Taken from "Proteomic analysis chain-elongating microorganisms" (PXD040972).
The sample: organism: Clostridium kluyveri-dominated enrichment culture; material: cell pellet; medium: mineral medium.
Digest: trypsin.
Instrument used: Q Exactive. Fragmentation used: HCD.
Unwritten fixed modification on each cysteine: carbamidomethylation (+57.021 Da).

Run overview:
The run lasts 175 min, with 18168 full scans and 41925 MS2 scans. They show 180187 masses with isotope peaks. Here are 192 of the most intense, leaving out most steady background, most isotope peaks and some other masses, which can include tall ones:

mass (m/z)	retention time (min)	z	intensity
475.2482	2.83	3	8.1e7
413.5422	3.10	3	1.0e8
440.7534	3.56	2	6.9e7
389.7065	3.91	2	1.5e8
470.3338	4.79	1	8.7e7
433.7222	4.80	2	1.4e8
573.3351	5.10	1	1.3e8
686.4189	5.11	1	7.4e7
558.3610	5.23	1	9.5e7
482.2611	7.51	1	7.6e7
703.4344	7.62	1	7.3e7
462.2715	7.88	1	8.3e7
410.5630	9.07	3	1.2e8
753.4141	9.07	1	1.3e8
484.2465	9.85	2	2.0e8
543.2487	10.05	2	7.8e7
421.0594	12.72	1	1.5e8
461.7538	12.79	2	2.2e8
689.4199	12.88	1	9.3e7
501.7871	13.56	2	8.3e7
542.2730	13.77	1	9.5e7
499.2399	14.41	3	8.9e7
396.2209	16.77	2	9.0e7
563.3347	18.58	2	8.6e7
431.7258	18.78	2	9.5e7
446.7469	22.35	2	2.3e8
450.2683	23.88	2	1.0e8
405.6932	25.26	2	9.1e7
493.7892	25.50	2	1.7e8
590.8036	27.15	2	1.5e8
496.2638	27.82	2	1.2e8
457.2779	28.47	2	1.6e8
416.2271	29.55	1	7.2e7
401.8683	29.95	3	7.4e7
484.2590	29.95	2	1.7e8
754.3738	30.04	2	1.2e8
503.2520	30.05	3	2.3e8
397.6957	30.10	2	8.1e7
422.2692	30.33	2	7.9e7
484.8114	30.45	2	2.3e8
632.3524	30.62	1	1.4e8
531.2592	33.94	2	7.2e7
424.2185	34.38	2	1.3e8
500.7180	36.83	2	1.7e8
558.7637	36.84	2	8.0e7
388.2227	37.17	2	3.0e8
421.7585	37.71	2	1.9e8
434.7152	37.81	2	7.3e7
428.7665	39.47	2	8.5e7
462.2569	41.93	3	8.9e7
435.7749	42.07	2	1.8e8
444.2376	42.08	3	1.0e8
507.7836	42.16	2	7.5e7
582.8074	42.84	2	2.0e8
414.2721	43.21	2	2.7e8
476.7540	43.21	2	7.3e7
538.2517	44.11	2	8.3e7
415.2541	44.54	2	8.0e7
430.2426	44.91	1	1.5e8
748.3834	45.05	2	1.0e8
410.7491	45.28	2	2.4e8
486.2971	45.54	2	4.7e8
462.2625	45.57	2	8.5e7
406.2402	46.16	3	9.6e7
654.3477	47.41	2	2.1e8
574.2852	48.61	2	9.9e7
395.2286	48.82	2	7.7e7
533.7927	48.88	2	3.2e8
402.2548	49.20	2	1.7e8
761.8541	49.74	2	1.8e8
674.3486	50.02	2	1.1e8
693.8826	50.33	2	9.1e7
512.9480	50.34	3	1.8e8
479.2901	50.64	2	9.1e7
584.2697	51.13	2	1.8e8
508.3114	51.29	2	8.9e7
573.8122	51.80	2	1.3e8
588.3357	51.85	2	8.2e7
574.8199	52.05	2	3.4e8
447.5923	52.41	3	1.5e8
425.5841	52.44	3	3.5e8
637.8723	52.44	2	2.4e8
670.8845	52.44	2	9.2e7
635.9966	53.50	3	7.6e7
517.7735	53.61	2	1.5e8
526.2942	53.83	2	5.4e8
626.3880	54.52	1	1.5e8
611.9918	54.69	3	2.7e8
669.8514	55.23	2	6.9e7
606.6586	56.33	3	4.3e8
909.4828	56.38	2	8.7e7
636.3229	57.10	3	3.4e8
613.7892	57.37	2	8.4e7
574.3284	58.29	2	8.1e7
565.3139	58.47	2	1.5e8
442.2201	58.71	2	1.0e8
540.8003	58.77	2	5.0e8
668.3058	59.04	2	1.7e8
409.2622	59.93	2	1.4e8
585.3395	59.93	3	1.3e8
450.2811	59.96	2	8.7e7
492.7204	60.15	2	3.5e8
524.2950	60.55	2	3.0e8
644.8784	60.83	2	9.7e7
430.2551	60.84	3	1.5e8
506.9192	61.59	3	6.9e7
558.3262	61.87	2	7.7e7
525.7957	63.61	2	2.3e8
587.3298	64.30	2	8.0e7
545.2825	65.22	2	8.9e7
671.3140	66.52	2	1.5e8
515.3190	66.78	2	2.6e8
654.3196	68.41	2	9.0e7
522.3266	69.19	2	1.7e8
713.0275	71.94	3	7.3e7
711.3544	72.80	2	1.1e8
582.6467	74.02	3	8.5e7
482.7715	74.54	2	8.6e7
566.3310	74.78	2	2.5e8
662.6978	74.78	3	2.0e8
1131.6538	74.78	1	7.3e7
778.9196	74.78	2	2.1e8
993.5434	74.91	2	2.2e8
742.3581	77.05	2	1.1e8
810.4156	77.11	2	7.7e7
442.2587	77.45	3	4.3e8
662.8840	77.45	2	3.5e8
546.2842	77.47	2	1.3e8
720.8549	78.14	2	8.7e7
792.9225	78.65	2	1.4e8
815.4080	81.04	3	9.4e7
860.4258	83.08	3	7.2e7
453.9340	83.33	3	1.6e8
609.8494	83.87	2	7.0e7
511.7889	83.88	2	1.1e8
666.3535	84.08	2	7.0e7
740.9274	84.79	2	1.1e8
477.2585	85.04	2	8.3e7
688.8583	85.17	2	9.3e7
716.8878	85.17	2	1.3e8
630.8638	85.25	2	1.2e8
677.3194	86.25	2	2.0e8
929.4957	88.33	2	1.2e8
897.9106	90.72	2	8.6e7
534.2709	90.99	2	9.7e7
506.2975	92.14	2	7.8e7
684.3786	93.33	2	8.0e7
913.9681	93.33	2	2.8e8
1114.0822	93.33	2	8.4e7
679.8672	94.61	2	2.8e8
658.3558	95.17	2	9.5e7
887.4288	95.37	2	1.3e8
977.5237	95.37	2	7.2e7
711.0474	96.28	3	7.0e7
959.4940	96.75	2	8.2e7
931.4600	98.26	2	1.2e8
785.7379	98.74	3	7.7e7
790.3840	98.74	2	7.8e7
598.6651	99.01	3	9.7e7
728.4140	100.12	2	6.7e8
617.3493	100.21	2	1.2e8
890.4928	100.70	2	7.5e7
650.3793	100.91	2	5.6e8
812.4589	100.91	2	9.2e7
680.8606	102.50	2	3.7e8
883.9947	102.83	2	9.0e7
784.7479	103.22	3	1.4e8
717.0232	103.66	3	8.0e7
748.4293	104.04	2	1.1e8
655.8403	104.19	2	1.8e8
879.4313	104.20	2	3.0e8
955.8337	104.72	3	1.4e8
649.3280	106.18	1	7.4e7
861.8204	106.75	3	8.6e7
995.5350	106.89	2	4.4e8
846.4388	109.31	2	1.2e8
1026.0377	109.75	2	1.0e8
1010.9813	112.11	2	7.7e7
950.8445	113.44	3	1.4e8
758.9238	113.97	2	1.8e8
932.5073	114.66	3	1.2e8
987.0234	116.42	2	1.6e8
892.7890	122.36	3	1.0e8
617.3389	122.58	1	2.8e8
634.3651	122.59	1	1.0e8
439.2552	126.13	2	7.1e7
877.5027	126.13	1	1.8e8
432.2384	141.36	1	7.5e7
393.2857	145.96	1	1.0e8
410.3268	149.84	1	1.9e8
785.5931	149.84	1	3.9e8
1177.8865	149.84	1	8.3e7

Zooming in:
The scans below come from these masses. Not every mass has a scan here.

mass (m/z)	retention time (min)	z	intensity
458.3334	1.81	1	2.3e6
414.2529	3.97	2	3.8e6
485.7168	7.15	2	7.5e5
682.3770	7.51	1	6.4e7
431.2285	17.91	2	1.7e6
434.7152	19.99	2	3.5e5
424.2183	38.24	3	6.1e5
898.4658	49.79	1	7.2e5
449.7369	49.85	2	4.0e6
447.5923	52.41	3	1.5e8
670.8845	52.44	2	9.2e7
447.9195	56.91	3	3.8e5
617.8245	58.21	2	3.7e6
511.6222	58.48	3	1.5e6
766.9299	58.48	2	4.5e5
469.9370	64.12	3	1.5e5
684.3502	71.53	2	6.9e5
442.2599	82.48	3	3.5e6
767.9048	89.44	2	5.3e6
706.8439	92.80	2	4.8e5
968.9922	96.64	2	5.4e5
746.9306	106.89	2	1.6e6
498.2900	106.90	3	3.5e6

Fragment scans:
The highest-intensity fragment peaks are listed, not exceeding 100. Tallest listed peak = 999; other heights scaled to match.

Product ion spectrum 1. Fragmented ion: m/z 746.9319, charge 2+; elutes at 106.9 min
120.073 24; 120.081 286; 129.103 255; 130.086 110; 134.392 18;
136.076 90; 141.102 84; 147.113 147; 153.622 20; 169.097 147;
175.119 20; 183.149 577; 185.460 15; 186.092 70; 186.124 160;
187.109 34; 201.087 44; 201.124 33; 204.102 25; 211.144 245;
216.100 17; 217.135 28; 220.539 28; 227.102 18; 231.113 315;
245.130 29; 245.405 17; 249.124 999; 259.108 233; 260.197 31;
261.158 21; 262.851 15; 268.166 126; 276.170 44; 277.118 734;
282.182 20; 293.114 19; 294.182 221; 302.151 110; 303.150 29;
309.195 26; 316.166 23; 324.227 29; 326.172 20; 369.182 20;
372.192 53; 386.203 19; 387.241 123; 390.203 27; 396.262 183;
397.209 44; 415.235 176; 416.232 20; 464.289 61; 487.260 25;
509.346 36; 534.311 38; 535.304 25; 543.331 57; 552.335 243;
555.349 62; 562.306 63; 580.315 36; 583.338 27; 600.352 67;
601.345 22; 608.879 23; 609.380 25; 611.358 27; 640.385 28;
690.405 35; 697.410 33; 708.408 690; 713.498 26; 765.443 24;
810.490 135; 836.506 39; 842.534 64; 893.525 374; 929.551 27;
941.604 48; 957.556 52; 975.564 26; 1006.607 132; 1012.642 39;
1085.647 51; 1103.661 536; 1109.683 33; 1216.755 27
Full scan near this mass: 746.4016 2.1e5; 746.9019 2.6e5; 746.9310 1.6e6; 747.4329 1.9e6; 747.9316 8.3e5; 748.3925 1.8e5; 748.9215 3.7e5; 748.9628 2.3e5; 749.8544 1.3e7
Ranked matches:
- EFLPIGKPFGIFK - 99%
Assignments:
  120.081 F immonium
  129.103 y1-H2O
  130.086 y1-NH3
  147.113 y1
  183.149 int LP-CO
  186.124 int GK
  211.144 int LP
  217.135 int PF-CO
  245.130 int PF
  249.124 a2
  259.108 b2-H2O
  261.158 int FL
  268.166 int PIG
  276.170 y2-H2O
  277.118 b2
  294.182 y2
  302.151 int PFG
  324.227 int LPI
  372.192 b3-H2O
  390.203 b3
  396.262 int PIGK
  415.235 int PFGI
  464.289 y4
  487.260 b4
  552.335 y10 2+
  562.306 int PFGIF
  600.352 b11 2+
  608.879 y11 2+
  609.380 y11 2+ isotope
  611.358 y5
  640.385 int PIGKPF
  708.408 y6
  836.506 y7
  893.525 y8
  1006.607 y9
  1103.661 y10
  1216.755 y11

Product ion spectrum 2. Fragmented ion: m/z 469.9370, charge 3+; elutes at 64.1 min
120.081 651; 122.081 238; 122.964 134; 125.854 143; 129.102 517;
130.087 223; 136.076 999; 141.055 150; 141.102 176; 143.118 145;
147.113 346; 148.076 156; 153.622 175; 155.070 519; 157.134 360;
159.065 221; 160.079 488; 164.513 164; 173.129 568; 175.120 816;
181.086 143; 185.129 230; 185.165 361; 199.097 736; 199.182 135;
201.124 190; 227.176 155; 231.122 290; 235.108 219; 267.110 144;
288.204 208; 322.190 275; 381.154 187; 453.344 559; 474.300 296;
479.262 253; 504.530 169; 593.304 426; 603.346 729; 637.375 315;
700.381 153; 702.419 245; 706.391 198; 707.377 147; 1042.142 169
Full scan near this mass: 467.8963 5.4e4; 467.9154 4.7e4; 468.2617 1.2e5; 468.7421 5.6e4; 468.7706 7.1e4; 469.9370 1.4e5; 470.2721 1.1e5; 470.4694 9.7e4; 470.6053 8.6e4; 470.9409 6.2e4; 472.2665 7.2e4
Ranked matches:
- VIEHNIVESVIR - 98%
Assignments:
  175.120 y1
  185.165 a2
  288.204 y2
  381.154 int EHN
  474.300 y4
  479.262 b4
  593.304 b5
  603.346 y5
  702.419 y6
  706.391 b6

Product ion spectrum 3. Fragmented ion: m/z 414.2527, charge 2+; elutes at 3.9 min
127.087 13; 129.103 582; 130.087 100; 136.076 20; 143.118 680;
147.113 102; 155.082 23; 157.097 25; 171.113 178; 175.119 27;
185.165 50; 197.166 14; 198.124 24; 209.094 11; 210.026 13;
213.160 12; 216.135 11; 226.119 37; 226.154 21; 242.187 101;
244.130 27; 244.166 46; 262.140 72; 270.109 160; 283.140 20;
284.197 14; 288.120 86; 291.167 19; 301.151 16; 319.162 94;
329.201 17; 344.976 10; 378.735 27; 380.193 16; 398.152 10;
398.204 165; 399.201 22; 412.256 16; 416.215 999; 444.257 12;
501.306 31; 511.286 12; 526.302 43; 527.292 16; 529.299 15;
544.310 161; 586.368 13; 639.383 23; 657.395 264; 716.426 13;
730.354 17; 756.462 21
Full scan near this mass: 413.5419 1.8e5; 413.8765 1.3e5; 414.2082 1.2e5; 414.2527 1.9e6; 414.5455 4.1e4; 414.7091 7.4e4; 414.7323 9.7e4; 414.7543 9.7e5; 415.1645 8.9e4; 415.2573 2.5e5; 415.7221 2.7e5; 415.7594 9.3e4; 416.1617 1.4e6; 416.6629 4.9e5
Ranked matches:
- AVLKPGDK - 99%
Assignments:
  127.087 int PG-CO
  129.103 y1-H2O
  130.087 y1-NH3
  143.118 a2
  147.113 y1
  155.082 int PG
  171.113 b2
  185.165 int VL-CO
  213.160 int VL
  226.154 int KP
  242.187 int LK
  244.130 y2-H2O
  262.140 y2
  270.109 int PGD
  284.197 b3
  301.151 y3-H2O
  319.162 y3
  329.201 y6 2+
  378.735 y7 2+
  398.204 y4-H2O
  416.215 y4
  526.302 y5-H2O
  544.310 y5
  639.383 y6-H2O
  657.395 y6
  756.462 y7

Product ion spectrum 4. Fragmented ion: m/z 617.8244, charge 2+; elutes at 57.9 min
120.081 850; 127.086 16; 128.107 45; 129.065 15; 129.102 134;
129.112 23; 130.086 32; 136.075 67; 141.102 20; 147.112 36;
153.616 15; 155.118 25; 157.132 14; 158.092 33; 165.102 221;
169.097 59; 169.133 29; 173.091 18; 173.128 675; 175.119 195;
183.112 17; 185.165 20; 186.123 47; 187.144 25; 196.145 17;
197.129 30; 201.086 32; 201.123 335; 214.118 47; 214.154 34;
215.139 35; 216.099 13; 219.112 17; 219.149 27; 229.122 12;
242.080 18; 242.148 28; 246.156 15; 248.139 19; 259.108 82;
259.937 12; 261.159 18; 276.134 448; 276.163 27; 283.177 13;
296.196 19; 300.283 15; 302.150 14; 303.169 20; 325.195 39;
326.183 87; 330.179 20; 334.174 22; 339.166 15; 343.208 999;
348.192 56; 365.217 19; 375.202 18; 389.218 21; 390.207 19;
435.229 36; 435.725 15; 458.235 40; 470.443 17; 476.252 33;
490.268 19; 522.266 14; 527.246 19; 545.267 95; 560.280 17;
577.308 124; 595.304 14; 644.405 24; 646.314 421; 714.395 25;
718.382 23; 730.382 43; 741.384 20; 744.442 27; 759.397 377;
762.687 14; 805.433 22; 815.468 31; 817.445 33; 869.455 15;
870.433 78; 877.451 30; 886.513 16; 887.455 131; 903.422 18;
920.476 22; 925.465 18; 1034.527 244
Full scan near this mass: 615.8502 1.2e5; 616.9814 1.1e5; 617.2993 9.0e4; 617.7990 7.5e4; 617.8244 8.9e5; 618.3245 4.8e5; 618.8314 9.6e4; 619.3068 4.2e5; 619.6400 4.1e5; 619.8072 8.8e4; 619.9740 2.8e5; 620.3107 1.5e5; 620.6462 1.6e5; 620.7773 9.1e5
Ranked matches:
- TVFQITSDPAR - 99%
Assignments:
  120.081 F immonium
  129.112 R immonium
  141.102 int PA-CO
  158.092 y1-NH3
  169.097 int PA
  173.128 a2
  175.119 y1
  183.112 b2-H2O
  187.144 int IT-CO
  197.129 int IT-H2O
  201.123 b2
  214.154 int QI-CO
  215.139 int IT
  242.148 int QI
  246.156 y2
  248.139 int FQ-CO
  276.134 int FQ
  325.195 y3-H2O
  326.183 y3-NH3
  330.179 b3-H2O
  343.208 y3
  348.192 b3
  375.202 int VFQ
  389.218 int FQI
  435.229 y8-H2O 2+
  458.235 y4
  476.252 b4
  490.268 int FQIT
  545.267 y5
  646.314 y6
  741.384 y7-H2O
  759.397 y7
  870.433 y8-NH3
  887.455 y8
  1034.527 y9

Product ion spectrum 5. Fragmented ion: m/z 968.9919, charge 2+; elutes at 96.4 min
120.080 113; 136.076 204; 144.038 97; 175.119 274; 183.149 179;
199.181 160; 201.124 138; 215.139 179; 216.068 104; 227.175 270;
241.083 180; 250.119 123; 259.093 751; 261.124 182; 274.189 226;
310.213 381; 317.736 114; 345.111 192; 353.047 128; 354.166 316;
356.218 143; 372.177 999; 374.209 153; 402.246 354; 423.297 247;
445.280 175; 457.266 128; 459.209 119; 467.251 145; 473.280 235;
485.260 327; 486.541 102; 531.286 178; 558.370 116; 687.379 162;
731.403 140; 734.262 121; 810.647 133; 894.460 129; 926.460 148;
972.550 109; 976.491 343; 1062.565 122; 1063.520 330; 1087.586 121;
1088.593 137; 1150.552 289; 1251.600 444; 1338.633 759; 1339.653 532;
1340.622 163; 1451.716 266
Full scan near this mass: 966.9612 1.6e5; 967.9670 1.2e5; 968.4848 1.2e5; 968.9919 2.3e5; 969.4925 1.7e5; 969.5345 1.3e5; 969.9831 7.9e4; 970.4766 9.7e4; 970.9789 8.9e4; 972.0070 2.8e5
Ranked matches:
- EEILLSTSSGSGLMEGAVR selected as M+1 - 99%
Assignments:
  175.119 y1
  199.181 int IL-CO
  201.124 int LS
  227.175 int IL
  241.083 b2-H2O
  259.093 b2
  274.189 y2
  354.166 b3-H2O
  356.218 int EIL
  372.177 b3
  402.246 y4
  457.266 a4
  467.251 b4-H2O
  485.260 b4
  531.286 y5
  976.491 y10
  1063.520 y11
  1150.552 y12
  1251.600 y13
  1338.633 y14
  1451.716 y15

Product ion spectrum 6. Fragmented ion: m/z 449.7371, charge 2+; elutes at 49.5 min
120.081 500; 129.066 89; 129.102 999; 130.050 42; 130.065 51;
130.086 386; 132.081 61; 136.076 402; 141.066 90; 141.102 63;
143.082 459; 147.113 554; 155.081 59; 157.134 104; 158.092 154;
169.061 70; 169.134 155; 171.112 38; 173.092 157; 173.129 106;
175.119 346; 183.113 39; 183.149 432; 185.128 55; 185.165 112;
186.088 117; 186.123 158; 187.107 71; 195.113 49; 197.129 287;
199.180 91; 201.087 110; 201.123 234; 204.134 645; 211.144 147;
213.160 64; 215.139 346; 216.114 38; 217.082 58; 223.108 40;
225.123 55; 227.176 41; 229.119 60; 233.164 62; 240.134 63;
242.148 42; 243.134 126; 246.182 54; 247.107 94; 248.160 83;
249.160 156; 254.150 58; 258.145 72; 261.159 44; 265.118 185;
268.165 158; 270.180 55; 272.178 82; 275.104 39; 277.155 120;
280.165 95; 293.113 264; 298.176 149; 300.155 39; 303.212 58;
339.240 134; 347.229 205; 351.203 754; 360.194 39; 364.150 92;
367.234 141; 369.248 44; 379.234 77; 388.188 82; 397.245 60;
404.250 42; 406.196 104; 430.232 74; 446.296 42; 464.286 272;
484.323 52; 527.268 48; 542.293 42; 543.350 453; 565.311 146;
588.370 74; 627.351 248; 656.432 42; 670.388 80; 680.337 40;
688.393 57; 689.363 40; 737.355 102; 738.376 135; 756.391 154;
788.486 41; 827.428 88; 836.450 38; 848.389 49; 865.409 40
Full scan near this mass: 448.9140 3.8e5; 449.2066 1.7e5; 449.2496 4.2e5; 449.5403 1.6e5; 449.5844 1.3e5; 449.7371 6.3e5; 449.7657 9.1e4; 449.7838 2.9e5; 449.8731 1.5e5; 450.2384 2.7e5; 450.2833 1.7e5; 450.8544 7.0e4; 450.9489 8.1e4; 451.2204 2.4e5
Ranked matches:
- AAEYLFGK - 99%
Assignments:
  120.081 F immonium
  129.102 y1-H2O
  130.086 y1-NH3
  136.076 Y immonium
  143.082 b2
  147.113 y1
  186.123 y2-H2O
  187.107 y2-NH3
  204.134 y2
  351.203 y3
  364.150 int AEY
  388.188 int EYL-H2O
  406.196 int EYL
  464.286 y4
  627.351 y5
  738.376 y6-H2O
  756.391 y6
  827.428 y7

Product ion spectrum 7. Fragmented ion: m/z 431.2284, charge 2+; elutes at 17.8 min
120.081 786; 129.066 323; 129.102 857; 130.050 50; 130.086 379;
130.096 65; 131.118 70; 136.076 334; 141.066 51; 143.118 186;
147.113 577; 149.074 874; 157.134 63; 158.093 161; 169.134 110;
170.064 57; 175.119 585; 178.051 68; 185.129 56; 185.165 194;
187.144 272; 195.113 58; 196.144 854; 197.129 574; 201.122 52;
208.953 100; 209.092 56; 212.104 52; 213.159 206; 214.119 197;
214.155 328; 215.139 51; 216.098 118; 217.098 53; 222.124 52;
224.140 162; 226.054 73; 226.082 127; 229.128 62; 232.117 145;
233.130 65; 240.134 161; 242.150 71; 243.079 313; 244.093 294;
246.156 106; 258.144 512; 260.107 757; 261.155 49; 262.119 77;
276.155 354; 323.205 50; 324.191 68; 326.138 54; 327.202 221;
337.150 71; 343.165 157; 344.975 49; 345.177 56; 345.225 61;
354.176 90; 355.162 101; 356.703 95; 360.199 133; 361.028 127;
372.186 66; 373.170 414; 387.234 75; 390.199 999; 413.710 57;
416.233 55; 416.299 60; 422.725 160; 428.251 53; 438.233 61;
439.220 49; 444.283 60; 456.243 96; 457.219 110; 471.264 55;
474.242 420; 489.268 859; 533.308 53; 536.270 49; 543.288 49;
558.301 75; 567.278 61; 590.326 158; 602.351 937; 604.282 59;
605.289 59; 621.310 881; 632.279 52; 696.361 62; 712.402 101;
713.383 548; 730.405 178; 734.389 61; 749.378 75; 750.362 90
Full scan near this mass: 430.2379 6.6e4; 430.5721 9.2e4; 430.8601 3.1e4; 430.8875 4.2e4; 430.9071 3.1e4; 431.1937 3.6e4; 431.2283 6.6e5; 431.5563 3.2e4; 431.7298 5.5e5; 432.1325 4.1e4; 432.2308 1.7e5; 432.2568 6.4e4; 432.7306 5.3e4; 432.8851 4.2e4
Ranked matches:
- MQIVNEK - 99%
Assignments:
  129.102 y1-H2O
  130.086 y1-NH3
  147.113 y1
  243.079 b2-NH3
  258.144 y2-H2O
  260.107 b2
  276.155 y2
  327.202 int IVN
  356.703 y6-H2O 2+
  372.186 y3-H2O
  373.170 y3-NH3
  390.199 y3
  456.243 int IVNE
  489.268 y4
  602.351 y5
  712.402 y6-H2O
  713.383 y6-NH3
  730.405 y6

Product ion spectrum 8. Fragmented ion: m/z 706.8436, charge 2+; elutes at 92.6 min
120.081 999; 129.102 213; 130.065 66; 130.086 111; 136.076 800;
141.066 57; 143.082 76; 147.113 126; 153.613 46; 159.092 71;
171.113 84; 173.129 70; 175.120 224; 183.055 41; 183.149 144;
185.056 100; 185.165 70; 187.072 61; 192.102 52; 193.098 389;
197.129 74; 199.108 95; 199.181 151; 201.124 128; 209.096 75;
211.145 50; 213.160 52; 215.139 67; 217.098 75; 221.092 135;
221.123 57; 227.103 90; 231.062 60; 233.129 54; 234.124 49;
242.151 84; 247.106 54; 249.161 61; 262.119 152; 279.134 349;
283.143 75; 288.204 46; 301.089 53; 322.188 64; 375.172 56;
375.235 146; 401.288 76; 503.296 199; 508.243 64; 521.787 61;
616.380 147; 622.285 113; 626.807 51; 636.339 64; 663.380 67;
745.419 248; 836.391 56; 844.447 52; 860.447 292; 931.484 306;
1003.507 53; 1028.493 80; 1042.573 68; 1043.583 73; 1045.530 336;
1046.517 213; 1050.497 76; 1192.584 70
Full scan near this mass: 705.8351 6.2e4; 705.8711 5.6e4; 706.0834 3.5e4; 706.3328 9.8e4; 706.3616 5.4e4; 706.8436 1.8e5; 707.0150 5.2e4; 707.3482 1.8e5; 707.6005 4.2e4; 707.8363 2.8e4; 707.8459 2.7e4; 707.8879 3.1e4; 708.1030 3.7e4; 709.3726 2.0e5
Ranked matches:
- GYFNADELQSLR - 99%
Assignments:
  120.081 F immonium
  136.076 Y immonium
  173.129 int SL-CO
  175.120 y1
  187.072 int AD
  193.098 a2
  201.124 int SL
  221.092 b2
  234.124 int FN-CO
  242.151 int LQ
  262.119 int FN
  288.204 y2
  375.235 y3
  503.296 y4
  616.380 y5
  745.419 y6
  860.447 y7
  931.484 y8
  1028.493 y9-NH3
  1045.530 y9
  1192.584 y10

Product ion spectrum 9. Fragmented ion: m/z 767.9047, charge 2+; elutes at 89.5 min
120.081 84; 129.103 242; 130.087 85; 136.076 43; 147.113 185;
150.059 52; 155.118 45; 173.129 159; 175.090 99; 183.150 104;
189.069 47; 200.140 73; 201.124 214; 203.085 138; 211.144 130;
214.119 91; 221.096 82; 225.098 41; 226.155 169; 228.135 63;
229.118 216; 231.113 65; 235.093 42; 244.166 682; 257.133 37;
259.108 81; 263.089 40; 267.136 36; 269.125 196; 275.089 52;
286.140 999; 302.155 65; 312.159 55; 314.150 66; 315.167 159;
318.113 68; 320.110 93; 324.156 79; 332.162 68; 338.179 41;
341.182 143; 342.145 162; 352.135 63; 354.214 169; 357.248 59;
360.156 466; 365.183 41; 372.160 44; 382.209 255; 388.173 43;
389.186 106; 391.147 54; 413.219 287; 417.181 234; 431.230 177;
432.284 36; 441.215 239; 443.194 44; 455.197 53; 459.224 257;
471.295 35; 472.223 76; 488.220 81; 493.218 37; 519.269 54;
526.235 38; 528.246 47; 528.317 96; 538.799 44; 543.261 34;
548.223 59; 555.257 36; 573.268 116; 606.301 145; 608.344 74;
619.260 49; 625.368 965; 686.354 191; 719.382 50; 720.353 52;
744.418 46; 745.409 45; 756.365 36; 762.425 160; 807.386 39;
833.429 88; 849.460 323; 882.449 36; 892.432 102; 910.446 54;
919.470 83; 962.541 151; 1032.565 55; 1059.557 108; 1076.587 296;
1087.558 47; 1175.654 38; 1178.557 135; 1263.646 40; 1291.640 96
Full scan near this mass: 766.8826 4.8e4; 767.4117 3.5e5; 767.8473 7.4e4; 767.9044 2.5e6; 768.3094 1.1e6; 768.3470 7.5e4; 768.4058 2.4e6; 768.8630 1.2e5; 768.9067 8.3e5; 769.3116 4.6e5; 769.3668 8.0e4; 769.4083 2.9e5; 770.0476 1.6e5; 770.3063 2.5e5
Ranked matches:
- [-17.0265]-QFTVNLSHPGNLPK - 99%
Assignments:
  120.081 F immonium
  129.103 y1-H2O
  130.087 y1-NH3
  147.113 y1
  173.129 int TV-CO
  183.150 int LP-CO
  200.140 int NL-CO
  201.124 int TV
  211.144 int LP
  214.119 int VN
  225.098 int SH
  226.155 y2-H2O
  228.135 int NL
  231.113 a2
  244.166 y2
  259.108 b2
  269.125 int PGN
  315.167 int TVN
  332.162 a3
  342.145 b3-H2O
  357.248 y3
  360.156 b3
  382.209 int PGNL
  431.230 a4
  441.215 b4-H2O
  459.224 b4
  471.295 y4
  528.317 y5
  538.799 y10 2+
  555.257 b5-H2O
  573.268 b5
  608.344 y6-NH3
  625.368 y6
  686.354 b6
  745.409 y7-NH3
  756.365 b7-NH3
  762.425 y7
  849.460 y8
  882.449 a8
  892.432 b8-H2O
  910.446 b8
  962.541 y9
  1059.557 y10-NH3
  1076.587 y10
  1175.654 y11
  1178.557 b11
  1263.646 a12
  1291.640 b12

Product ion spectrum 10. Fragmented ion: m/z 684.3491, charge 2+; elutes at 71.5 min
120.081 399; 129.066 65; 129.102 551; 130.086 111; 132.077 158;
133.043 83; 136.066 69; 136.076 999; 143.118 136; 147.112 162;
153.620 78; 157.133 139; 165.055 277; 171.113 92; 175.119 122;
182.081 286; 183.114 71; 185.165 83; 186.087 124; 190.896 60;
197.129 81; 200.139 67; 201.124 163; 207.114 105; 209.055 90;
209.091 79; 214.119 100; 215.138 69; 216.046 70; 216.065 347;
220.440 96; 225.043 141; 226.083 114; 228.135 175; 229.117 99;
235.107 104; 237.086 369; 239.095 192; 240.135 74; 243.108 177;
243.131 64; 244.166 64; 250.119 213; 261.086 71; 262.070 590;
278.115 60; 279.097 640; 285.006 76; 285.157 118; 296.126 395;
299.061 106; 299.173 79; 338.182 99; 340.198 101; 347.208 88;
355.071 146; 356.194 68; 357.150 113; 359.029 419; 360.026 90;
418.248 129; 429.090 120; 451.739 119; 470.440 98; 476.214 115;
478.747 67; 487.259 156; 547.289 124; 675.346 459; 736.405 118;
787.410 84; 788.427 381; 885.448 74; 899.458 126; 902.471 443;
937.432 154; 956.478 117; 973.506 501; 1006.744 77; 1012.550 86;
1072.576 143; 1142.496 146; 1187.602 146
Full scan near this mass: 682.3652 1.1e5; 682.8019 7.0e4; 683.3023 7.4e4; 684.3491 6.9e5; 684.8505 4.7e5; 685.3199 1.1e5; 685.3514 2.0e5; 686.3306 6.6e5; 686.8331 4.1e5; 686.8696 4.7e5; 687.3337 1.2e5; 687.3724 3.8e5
Ranked matches:
- KAFAEGAINAVNY - 99%
Assignments:
  120.081 F immonium
  129.066 int GA
  136.076 Y immonium
  143.118 int AV-CO
  171.113 int AV
  182.081 y1
  183.114 b2-NH3
  186.087 int NA
  200.139 b2
  214.119 int VN
  228.135 int IN
  278.115 y2-H2O
  279.097 y2-NH3
  285.157 int NAV
  296.126 y2
  299.173 int AIN
  338.182 b7 2+
  347.208 b3
  356.194 int GAIN
  418.248 b4
  451.739 b9 2+
  478.747 b10-NH3 2+
  487.259 b10 2+
  547.289 b5
  675.346 b7
  788.427 b8
  885.448 b9-NH3
  902.471 b9
  956.478 b10-NH3
  973.506 b10
  1072.576 b11

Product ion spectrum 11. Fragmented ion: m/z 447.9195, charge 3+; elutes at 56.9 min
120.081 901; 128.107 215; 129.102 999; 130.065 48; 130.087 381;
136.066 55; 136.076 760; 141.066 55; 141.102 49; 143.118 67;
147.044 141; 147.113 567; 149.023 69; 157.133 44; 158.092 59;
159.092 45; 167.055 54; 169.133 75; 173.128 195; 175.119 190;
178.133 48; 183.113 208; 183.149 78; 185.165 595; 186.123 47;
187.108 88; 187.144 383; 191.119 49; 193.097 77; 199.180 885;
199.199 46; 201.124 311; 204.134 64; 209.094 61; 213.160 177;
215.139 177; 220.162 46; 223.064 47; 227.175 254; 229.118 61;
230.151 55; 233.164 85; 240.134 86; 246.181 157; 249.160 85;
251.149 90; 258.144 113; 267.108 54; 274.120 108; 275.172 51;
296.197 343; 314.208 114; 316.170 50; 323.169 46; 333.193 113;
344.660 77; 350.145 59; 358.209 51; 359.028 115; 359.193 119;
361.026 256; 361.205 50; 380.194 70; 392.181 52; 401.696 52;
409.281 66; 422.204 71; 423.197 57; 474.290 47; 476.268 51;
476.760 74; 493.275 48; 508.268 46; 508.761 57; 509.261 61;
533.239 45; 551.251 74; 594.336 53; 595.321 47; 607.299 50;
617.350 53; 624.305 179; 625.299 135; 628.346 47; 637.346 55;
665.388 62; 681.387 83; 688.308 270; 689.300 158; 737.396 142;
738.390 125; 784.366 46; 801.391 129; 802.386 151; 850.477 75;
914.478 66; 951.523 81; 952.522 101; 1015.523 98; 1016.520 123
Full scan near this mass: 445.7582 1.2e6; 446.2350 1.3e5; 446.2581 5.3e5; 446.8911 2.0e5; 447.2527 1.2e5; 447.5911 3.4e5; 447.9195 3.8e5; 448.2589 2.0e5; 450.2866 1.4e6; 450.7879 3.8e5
Ranked matches:
- ILVTLLHEM[+15.9949]Q[+0.9840]K - 40%
Assignments:
  129.102 y1-H2O
  130.087 y1-NH3
  147.113 y1
  199.180 a2
  227.175 b2
  359.193 y3-CH4SO
  401.696 y6 2+
  409.281 b4-H2O
  423.197 y3
  476.760 y8-CH4SO 2+
  508.761 y8 2+
  509.261 y8 2+ isotope
  625.299 y5-CH4SO
  689.300 y5
  738.390 y6-CH4SO
  784.366 y6-H2O
  802.386 y6
  952.522 y8-CH4SO
  1016.520 y8

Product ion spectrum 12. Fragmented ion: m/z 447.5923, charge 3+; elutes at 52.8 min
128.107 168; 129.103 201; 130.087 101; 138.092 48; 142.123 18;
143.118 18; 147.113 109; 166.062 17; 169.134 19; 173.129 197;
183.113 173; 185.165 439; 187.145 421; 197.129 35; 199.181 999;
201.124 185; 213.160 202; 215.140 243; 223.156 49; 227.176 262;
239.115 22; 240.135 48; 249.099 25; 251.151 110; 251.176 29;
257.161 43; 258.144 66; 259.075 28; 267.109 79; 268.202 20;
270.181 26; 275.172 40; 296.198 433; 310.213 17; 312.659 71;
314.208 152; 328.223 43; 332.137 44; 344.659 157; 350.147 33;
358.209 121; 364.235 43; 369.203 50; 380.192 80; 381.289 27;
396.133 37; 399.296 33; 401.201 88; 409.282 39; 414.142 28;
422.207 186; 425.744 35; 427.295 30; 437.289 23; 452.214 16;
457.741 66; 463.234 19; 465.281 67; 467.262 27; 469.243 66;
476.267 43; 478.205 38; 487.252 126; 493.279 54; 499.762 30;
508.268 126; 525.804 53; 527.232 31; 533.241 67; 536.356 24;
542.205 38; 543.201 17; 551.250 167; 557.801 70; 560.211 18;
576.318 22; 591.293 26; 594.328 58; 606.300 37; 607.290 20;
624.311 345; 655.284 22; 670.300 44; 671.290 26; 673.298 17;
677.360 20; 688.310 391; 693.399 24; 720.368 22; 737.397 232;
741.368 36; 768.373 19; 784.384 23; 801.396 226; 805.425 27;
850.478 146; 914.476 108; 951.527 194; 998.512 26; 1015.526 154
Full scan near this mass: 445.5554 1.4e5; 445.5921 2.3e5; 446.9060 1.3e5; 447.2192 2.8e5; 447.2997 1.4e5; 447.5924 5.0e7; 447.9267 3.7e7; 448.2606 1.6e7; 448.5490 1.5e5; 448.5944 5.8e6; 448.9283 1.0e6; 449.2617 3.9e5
Ranked matches:
- ILVTLLHEM[+15.9949]QK - 99%
Assignments:
  129.103 y1-H2O
  130.087 y1-NH3
  138.092 y2 2+
  147.113 y1
  199.181 a2
  227.176 b2
  257.161 y2-H2O
  258.144 y2-NH3
  275.172 y2
  296.198 int LVT-H2O
  310.213 int TLL-H2O
  312.659 y5-CH4SO 2+
  314.208 int LVT
  328.223 int TLL
  344.659 y5 2+
  358.209 y3-CH4SO
  364.235 int LLH
  369.203 y6-CH4SO 2+
  380.192 int LHE
  396.133 int HEM[+15.9949]-H2O
  399.296 a4
  401.201 y6 2+
  409.282 b4-H2O
  414.142 int HEM[+15.9949]
  422.207 y3
  425.744 y7-CH4SO 2+
  427.295 b4
  457.741 y7 2+
  465.281 int TLLH
  476.267 y8-CH4SO 2+
  487.252 y4-CH4SO
  493.279 int LLHE
  508.268 y8 2+
  525.804 y9-CH4SO 2+
  527.232 int LHEM[+15.9949]
  533.241 y4-H2O
  542.205 int HEM[+15.9949]Q
  551.250 y4
  557.801 y9 2+
  624.311 y5-CH4SO
  670.300 y5-H2O
  671.290 y5-NH3
  688.310 y5
  737.397 y6-CH4SO
  801.396 y6
  850.478 y7-CH4SO
  914.476 y7
  951.527 y8-CH4SO
  1015.526 y8

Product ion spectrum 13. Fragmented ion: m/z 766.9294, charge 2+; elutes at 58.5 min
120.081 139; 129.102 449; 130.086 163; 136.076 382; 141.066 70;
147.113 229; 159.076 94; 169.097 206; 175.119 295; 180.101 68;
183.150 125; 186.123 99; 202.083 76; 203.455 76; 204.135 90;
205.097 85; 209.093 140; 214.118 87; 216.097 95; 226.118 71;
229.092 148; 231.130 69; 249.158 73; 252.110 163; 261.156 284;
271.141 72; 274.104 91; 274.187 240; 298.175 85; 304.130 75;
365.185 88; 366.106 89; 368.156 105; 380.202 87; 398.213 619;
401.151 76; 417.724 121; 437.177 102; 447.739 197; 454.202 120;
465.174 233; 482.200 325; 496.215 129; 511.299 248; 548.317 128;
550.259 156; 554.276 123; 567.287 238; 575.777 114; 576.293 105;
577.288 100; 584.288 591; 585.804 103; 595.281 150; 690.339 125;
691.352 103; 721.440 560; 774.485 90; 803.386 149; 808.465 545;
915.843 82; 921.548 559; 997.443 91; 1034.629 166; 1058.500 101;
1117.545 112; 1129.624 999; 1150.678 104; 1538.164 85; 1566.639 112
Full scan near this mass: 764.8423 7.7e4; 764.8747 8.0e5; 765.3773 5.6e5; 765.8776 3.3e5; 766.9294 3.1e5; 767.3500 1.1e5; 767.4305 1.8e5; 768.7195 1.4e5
Ranked matches:
- VGNNNIISPLLHNK - 99%
Assignments:
  129.102 a2
  130.086 y1-NH3
  147.113 y1
  261.156 y2
  271.141 b3
  298.175 int ISP
  368.156 b4-NH3
  380.202 y3-H2O
  398.213 y3
  482.200 b5-NH3
  511.299 y4
  595.281 b6-NH3
  721.440 y6
  808.465 y7
  921.548 y8
  1034.629 y9

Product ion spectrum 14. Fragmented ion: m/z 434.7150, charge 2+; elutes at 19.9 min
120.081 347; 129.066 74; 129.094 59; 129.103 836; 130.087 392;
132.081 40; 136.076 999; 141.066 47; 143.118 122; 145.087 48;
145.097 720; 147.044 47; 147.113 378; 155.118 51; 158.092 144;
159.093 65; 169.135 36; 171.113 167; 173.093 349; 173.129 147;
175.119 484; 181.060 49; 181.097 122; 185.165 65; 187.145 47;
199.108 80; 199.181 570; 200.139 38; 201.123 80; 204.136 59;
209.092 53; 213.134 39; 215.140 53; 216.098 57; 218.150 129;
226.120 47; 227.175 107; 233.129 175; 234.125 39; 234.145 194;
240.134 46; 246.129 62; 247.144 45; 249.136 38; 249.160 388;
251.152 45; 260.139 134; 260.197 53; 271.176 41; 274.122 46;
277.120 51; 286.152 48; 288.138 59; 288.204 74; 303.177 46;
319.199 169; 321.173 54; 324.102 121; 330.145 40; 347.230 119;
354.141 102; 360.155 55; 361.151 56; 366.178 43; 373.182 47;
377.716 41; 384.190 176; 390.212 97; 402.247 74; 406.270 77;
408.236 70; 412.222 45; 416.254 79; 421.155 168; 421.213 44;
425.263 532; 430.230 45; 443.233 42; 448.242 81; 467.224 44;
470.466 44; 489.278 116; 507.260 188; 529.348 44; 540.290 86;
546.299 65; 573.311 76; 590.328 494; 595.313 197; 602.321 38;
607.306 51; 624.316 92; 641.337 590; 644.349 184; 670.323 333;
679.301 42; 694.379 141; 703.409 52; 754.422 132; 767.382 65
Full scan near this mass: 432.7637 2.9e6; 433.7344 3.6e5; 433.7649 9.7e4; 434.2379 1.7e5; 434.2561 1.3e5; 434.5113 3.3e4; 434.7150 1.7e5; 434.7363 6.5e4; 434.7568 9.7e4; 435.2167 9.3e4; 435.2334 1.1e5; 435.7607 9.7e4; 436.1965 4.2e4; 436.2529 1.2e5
Ranked matches:
- TPYCISK - 99%
Assignments:
  129.103 y1-H2O
  130.087 y1-NH3
  136.076 Y immonium
  147.113 y1
  171.113 a2
  181.097 b2-H2O
  199.108 b2
  234.145 y2
  347.230 y3
  384.190 y6 2+
  421.155 int PYC
  507.260 y4
  670.323 y5
  767.382 y6

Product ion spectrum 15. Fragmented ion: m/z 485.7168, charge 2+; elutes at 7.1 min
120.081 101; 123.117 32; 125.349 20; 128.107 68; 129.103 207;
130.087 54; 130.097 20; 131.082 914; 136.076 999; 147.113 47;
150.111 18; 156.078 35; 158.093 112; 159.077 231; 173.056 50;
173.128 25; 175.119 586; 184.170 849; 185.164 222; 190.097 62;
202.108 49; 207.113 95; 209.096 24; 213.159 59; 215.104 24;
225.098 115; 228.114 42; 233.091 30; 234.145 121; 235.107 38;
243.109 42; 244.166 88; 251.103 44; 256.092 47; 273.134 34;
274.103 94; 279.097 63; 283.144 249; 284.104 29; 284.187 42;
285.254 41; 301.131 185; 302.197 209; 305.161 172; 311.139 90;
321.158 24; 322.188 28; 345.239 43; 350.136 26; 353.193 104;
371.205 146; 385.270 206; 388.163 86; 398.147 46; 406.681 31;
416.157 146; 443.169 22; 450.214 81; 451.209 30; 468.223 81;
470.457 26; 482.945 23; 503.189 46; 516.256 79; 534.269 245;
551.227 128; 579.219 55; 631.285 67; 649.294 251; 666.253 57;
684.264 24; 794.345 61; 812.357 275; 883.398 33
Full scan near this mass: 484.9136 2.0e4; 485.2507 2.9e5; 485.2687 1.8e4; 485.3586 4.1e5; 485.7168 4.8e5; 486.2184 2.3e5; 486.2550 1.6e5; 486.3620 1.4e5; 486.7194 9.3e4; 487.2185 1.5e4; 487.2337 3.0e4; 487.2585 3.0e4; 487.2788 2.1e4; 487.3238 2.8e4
Ranked matches:
- SAYDYHSK - 99%
Assignments:
  129.103 y1-H2O
  130.087 y1-NH3
  131.082 a2
  136.076 Y immonium
  147.113 y1
  159.077 b2
  234.145 y2
  350.136 int AYD
  353.193 y3-H2O
  371.205 y3
  388.163 int YHS
  406.681 y6 2+
  416.157 int DYH
  503.189 int DYHS
  516.256 y4-H2O
  534.269 y4
  579.219 int YDYH
  631.285 y5-H2O
  649.294 y5
  794.345 y6-H2O
  812.357 y6
  883.398 y7

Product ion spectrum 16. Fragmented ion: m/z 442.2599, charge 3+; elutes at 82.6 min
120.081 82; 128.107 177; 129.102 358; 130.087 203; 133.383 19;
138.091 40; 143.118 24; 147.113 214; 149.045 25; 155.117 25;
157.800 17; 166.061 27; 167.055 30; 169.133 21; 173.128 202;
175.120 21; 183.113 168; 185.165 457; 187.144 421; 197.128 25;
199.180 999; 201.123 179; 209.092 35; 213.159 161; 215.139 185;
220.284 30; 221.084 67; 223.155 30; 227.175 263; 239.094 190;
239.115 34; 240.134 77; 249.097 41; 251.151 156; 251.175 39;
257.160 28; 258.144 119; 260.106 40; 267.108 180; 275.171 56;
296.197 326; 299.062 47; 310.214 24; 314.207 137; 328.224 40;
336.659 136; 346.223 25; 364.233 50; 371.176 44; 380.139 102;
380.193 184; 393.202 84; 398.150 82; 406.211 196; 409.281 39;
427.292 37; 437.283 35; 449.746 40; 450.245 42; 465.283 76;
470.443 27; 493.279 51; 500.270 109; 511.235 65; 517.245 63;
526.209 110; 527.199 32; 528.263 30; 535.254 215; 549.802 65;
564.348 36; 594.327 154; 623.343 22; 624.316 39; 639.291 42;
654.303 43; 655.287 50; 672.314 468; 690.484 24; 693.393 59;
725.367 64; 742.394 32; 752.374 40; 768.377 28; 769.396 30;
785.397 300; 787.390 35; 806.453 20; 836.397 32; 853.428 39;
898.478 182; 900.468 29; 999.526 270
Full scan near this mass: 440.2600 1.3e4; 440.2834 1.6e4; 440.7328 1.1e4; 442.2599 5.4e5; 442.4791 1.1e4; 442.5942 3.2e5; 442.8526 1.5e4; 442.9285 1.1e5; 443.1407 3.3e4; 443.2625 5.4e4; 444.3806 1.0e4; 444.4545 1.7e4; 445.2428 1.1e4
Compared with scan 12, this peptide measures about 16.00 Da lighter. Recurring here: that scan's b2, b4, y1, y2 and y2 2+. Moved by the same mass, divided by the ion's charge: scan 12's y3 to 406.211, y4 to 535.254, y5 to 672.314, y5 2+ to 336.659, y6 to 785.397.
Ranked matches:
- ILVTLLHEMQK - 99%
Assignments:
  129.102 y1-H2O
  130.087 y1-NH3
  138.091 y2 2+
  147.113 y1
  173.128 int VT-CO
  183.113 int VT-H2O
  185.165 int LV-CO
  187.144 int TL-CO
  197.128 int TL-H2O
  199.180 a2
  201.123 int VT
  213.159 int LV
  215.139 int TL
  223.155 int LH-CO
  227.175 b2
  239.115 int HE-CO
  249.097 int HE-H2O
  251.151 int LH
  257.160 y2-H2O
  258.144 y2-NH3
  260.106 int MQ
  267.108 int HE
  275.171 y2
  296.197 int LVT-H2O
  310.214 int TLL-H2O
  314.207 int LVT
  328.224 int TLL
  336.659 y5 2+
  364.233 int LLH
  380.139 int HEM-H2O
  380.193 int LHE
  393.202 y6 2+
  398.150 int HEM
  406.211 y3
  409.281 b4-H2O
  427.292 b4
  449.746 y7 2+
  450.245 y7 2+ isotope
  465.283 int TLLH
  493.279 int LLHE
  500.270 y8 2+
  511.235 int LHEM
  517.245 y4-H2O
  526.209 int HEMQ
  535.254 y4
  549.802 y9 2+
  654.303 y5-H2O
  655.287 y5-NH3
  672.314 y5
  768.377 y6-NH3
  785.397 y6
  898.478 y7
  999.526 y8

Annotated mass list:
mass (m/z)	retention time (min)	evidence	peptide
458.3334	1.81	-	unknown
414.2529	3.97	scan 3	AVLKPGDK
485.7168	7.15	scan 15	SAYDYHSK
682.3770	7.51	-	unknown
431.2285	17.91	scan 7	MQIVNEK
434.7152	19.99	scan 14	TPYCISK
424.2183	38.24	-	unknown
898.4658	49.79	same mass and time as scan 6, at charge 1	AAEYLFGK
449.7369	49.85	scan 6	AAEYLFGK
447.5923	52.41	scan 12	ILVTLLHEM[+15.9949]QK
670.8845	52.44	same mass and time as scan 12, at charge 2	ILVTLLHEM[+15.9949]QK
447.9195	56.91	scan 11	ILVTLLHEM[+15.9949]Q[+0.9840]K (only a guess)
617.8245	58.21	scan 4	TVFQITSDPAR
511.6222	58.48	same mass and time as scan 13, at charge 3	VGNNNIISPLLHNK
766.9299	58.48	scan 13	VGNNNIISPLLHNK
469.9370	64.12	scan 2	VIEHNIVESVIR
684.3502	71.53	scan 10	KAFAEGAINAVNY
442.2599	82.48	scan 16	ILVTLLHEMQK
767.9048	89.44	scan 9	[-17.0265]-QFTVNLSHPGNLPK
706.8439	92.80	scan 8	GYFNADELQSLR
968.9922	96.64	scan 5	EEILLSTSSGSGLMEGAVR selected as M+1
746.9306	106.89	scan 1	EFLPIGKPFGIFK
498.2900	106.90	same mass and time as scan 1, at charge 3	EFLPIGKPFGIFK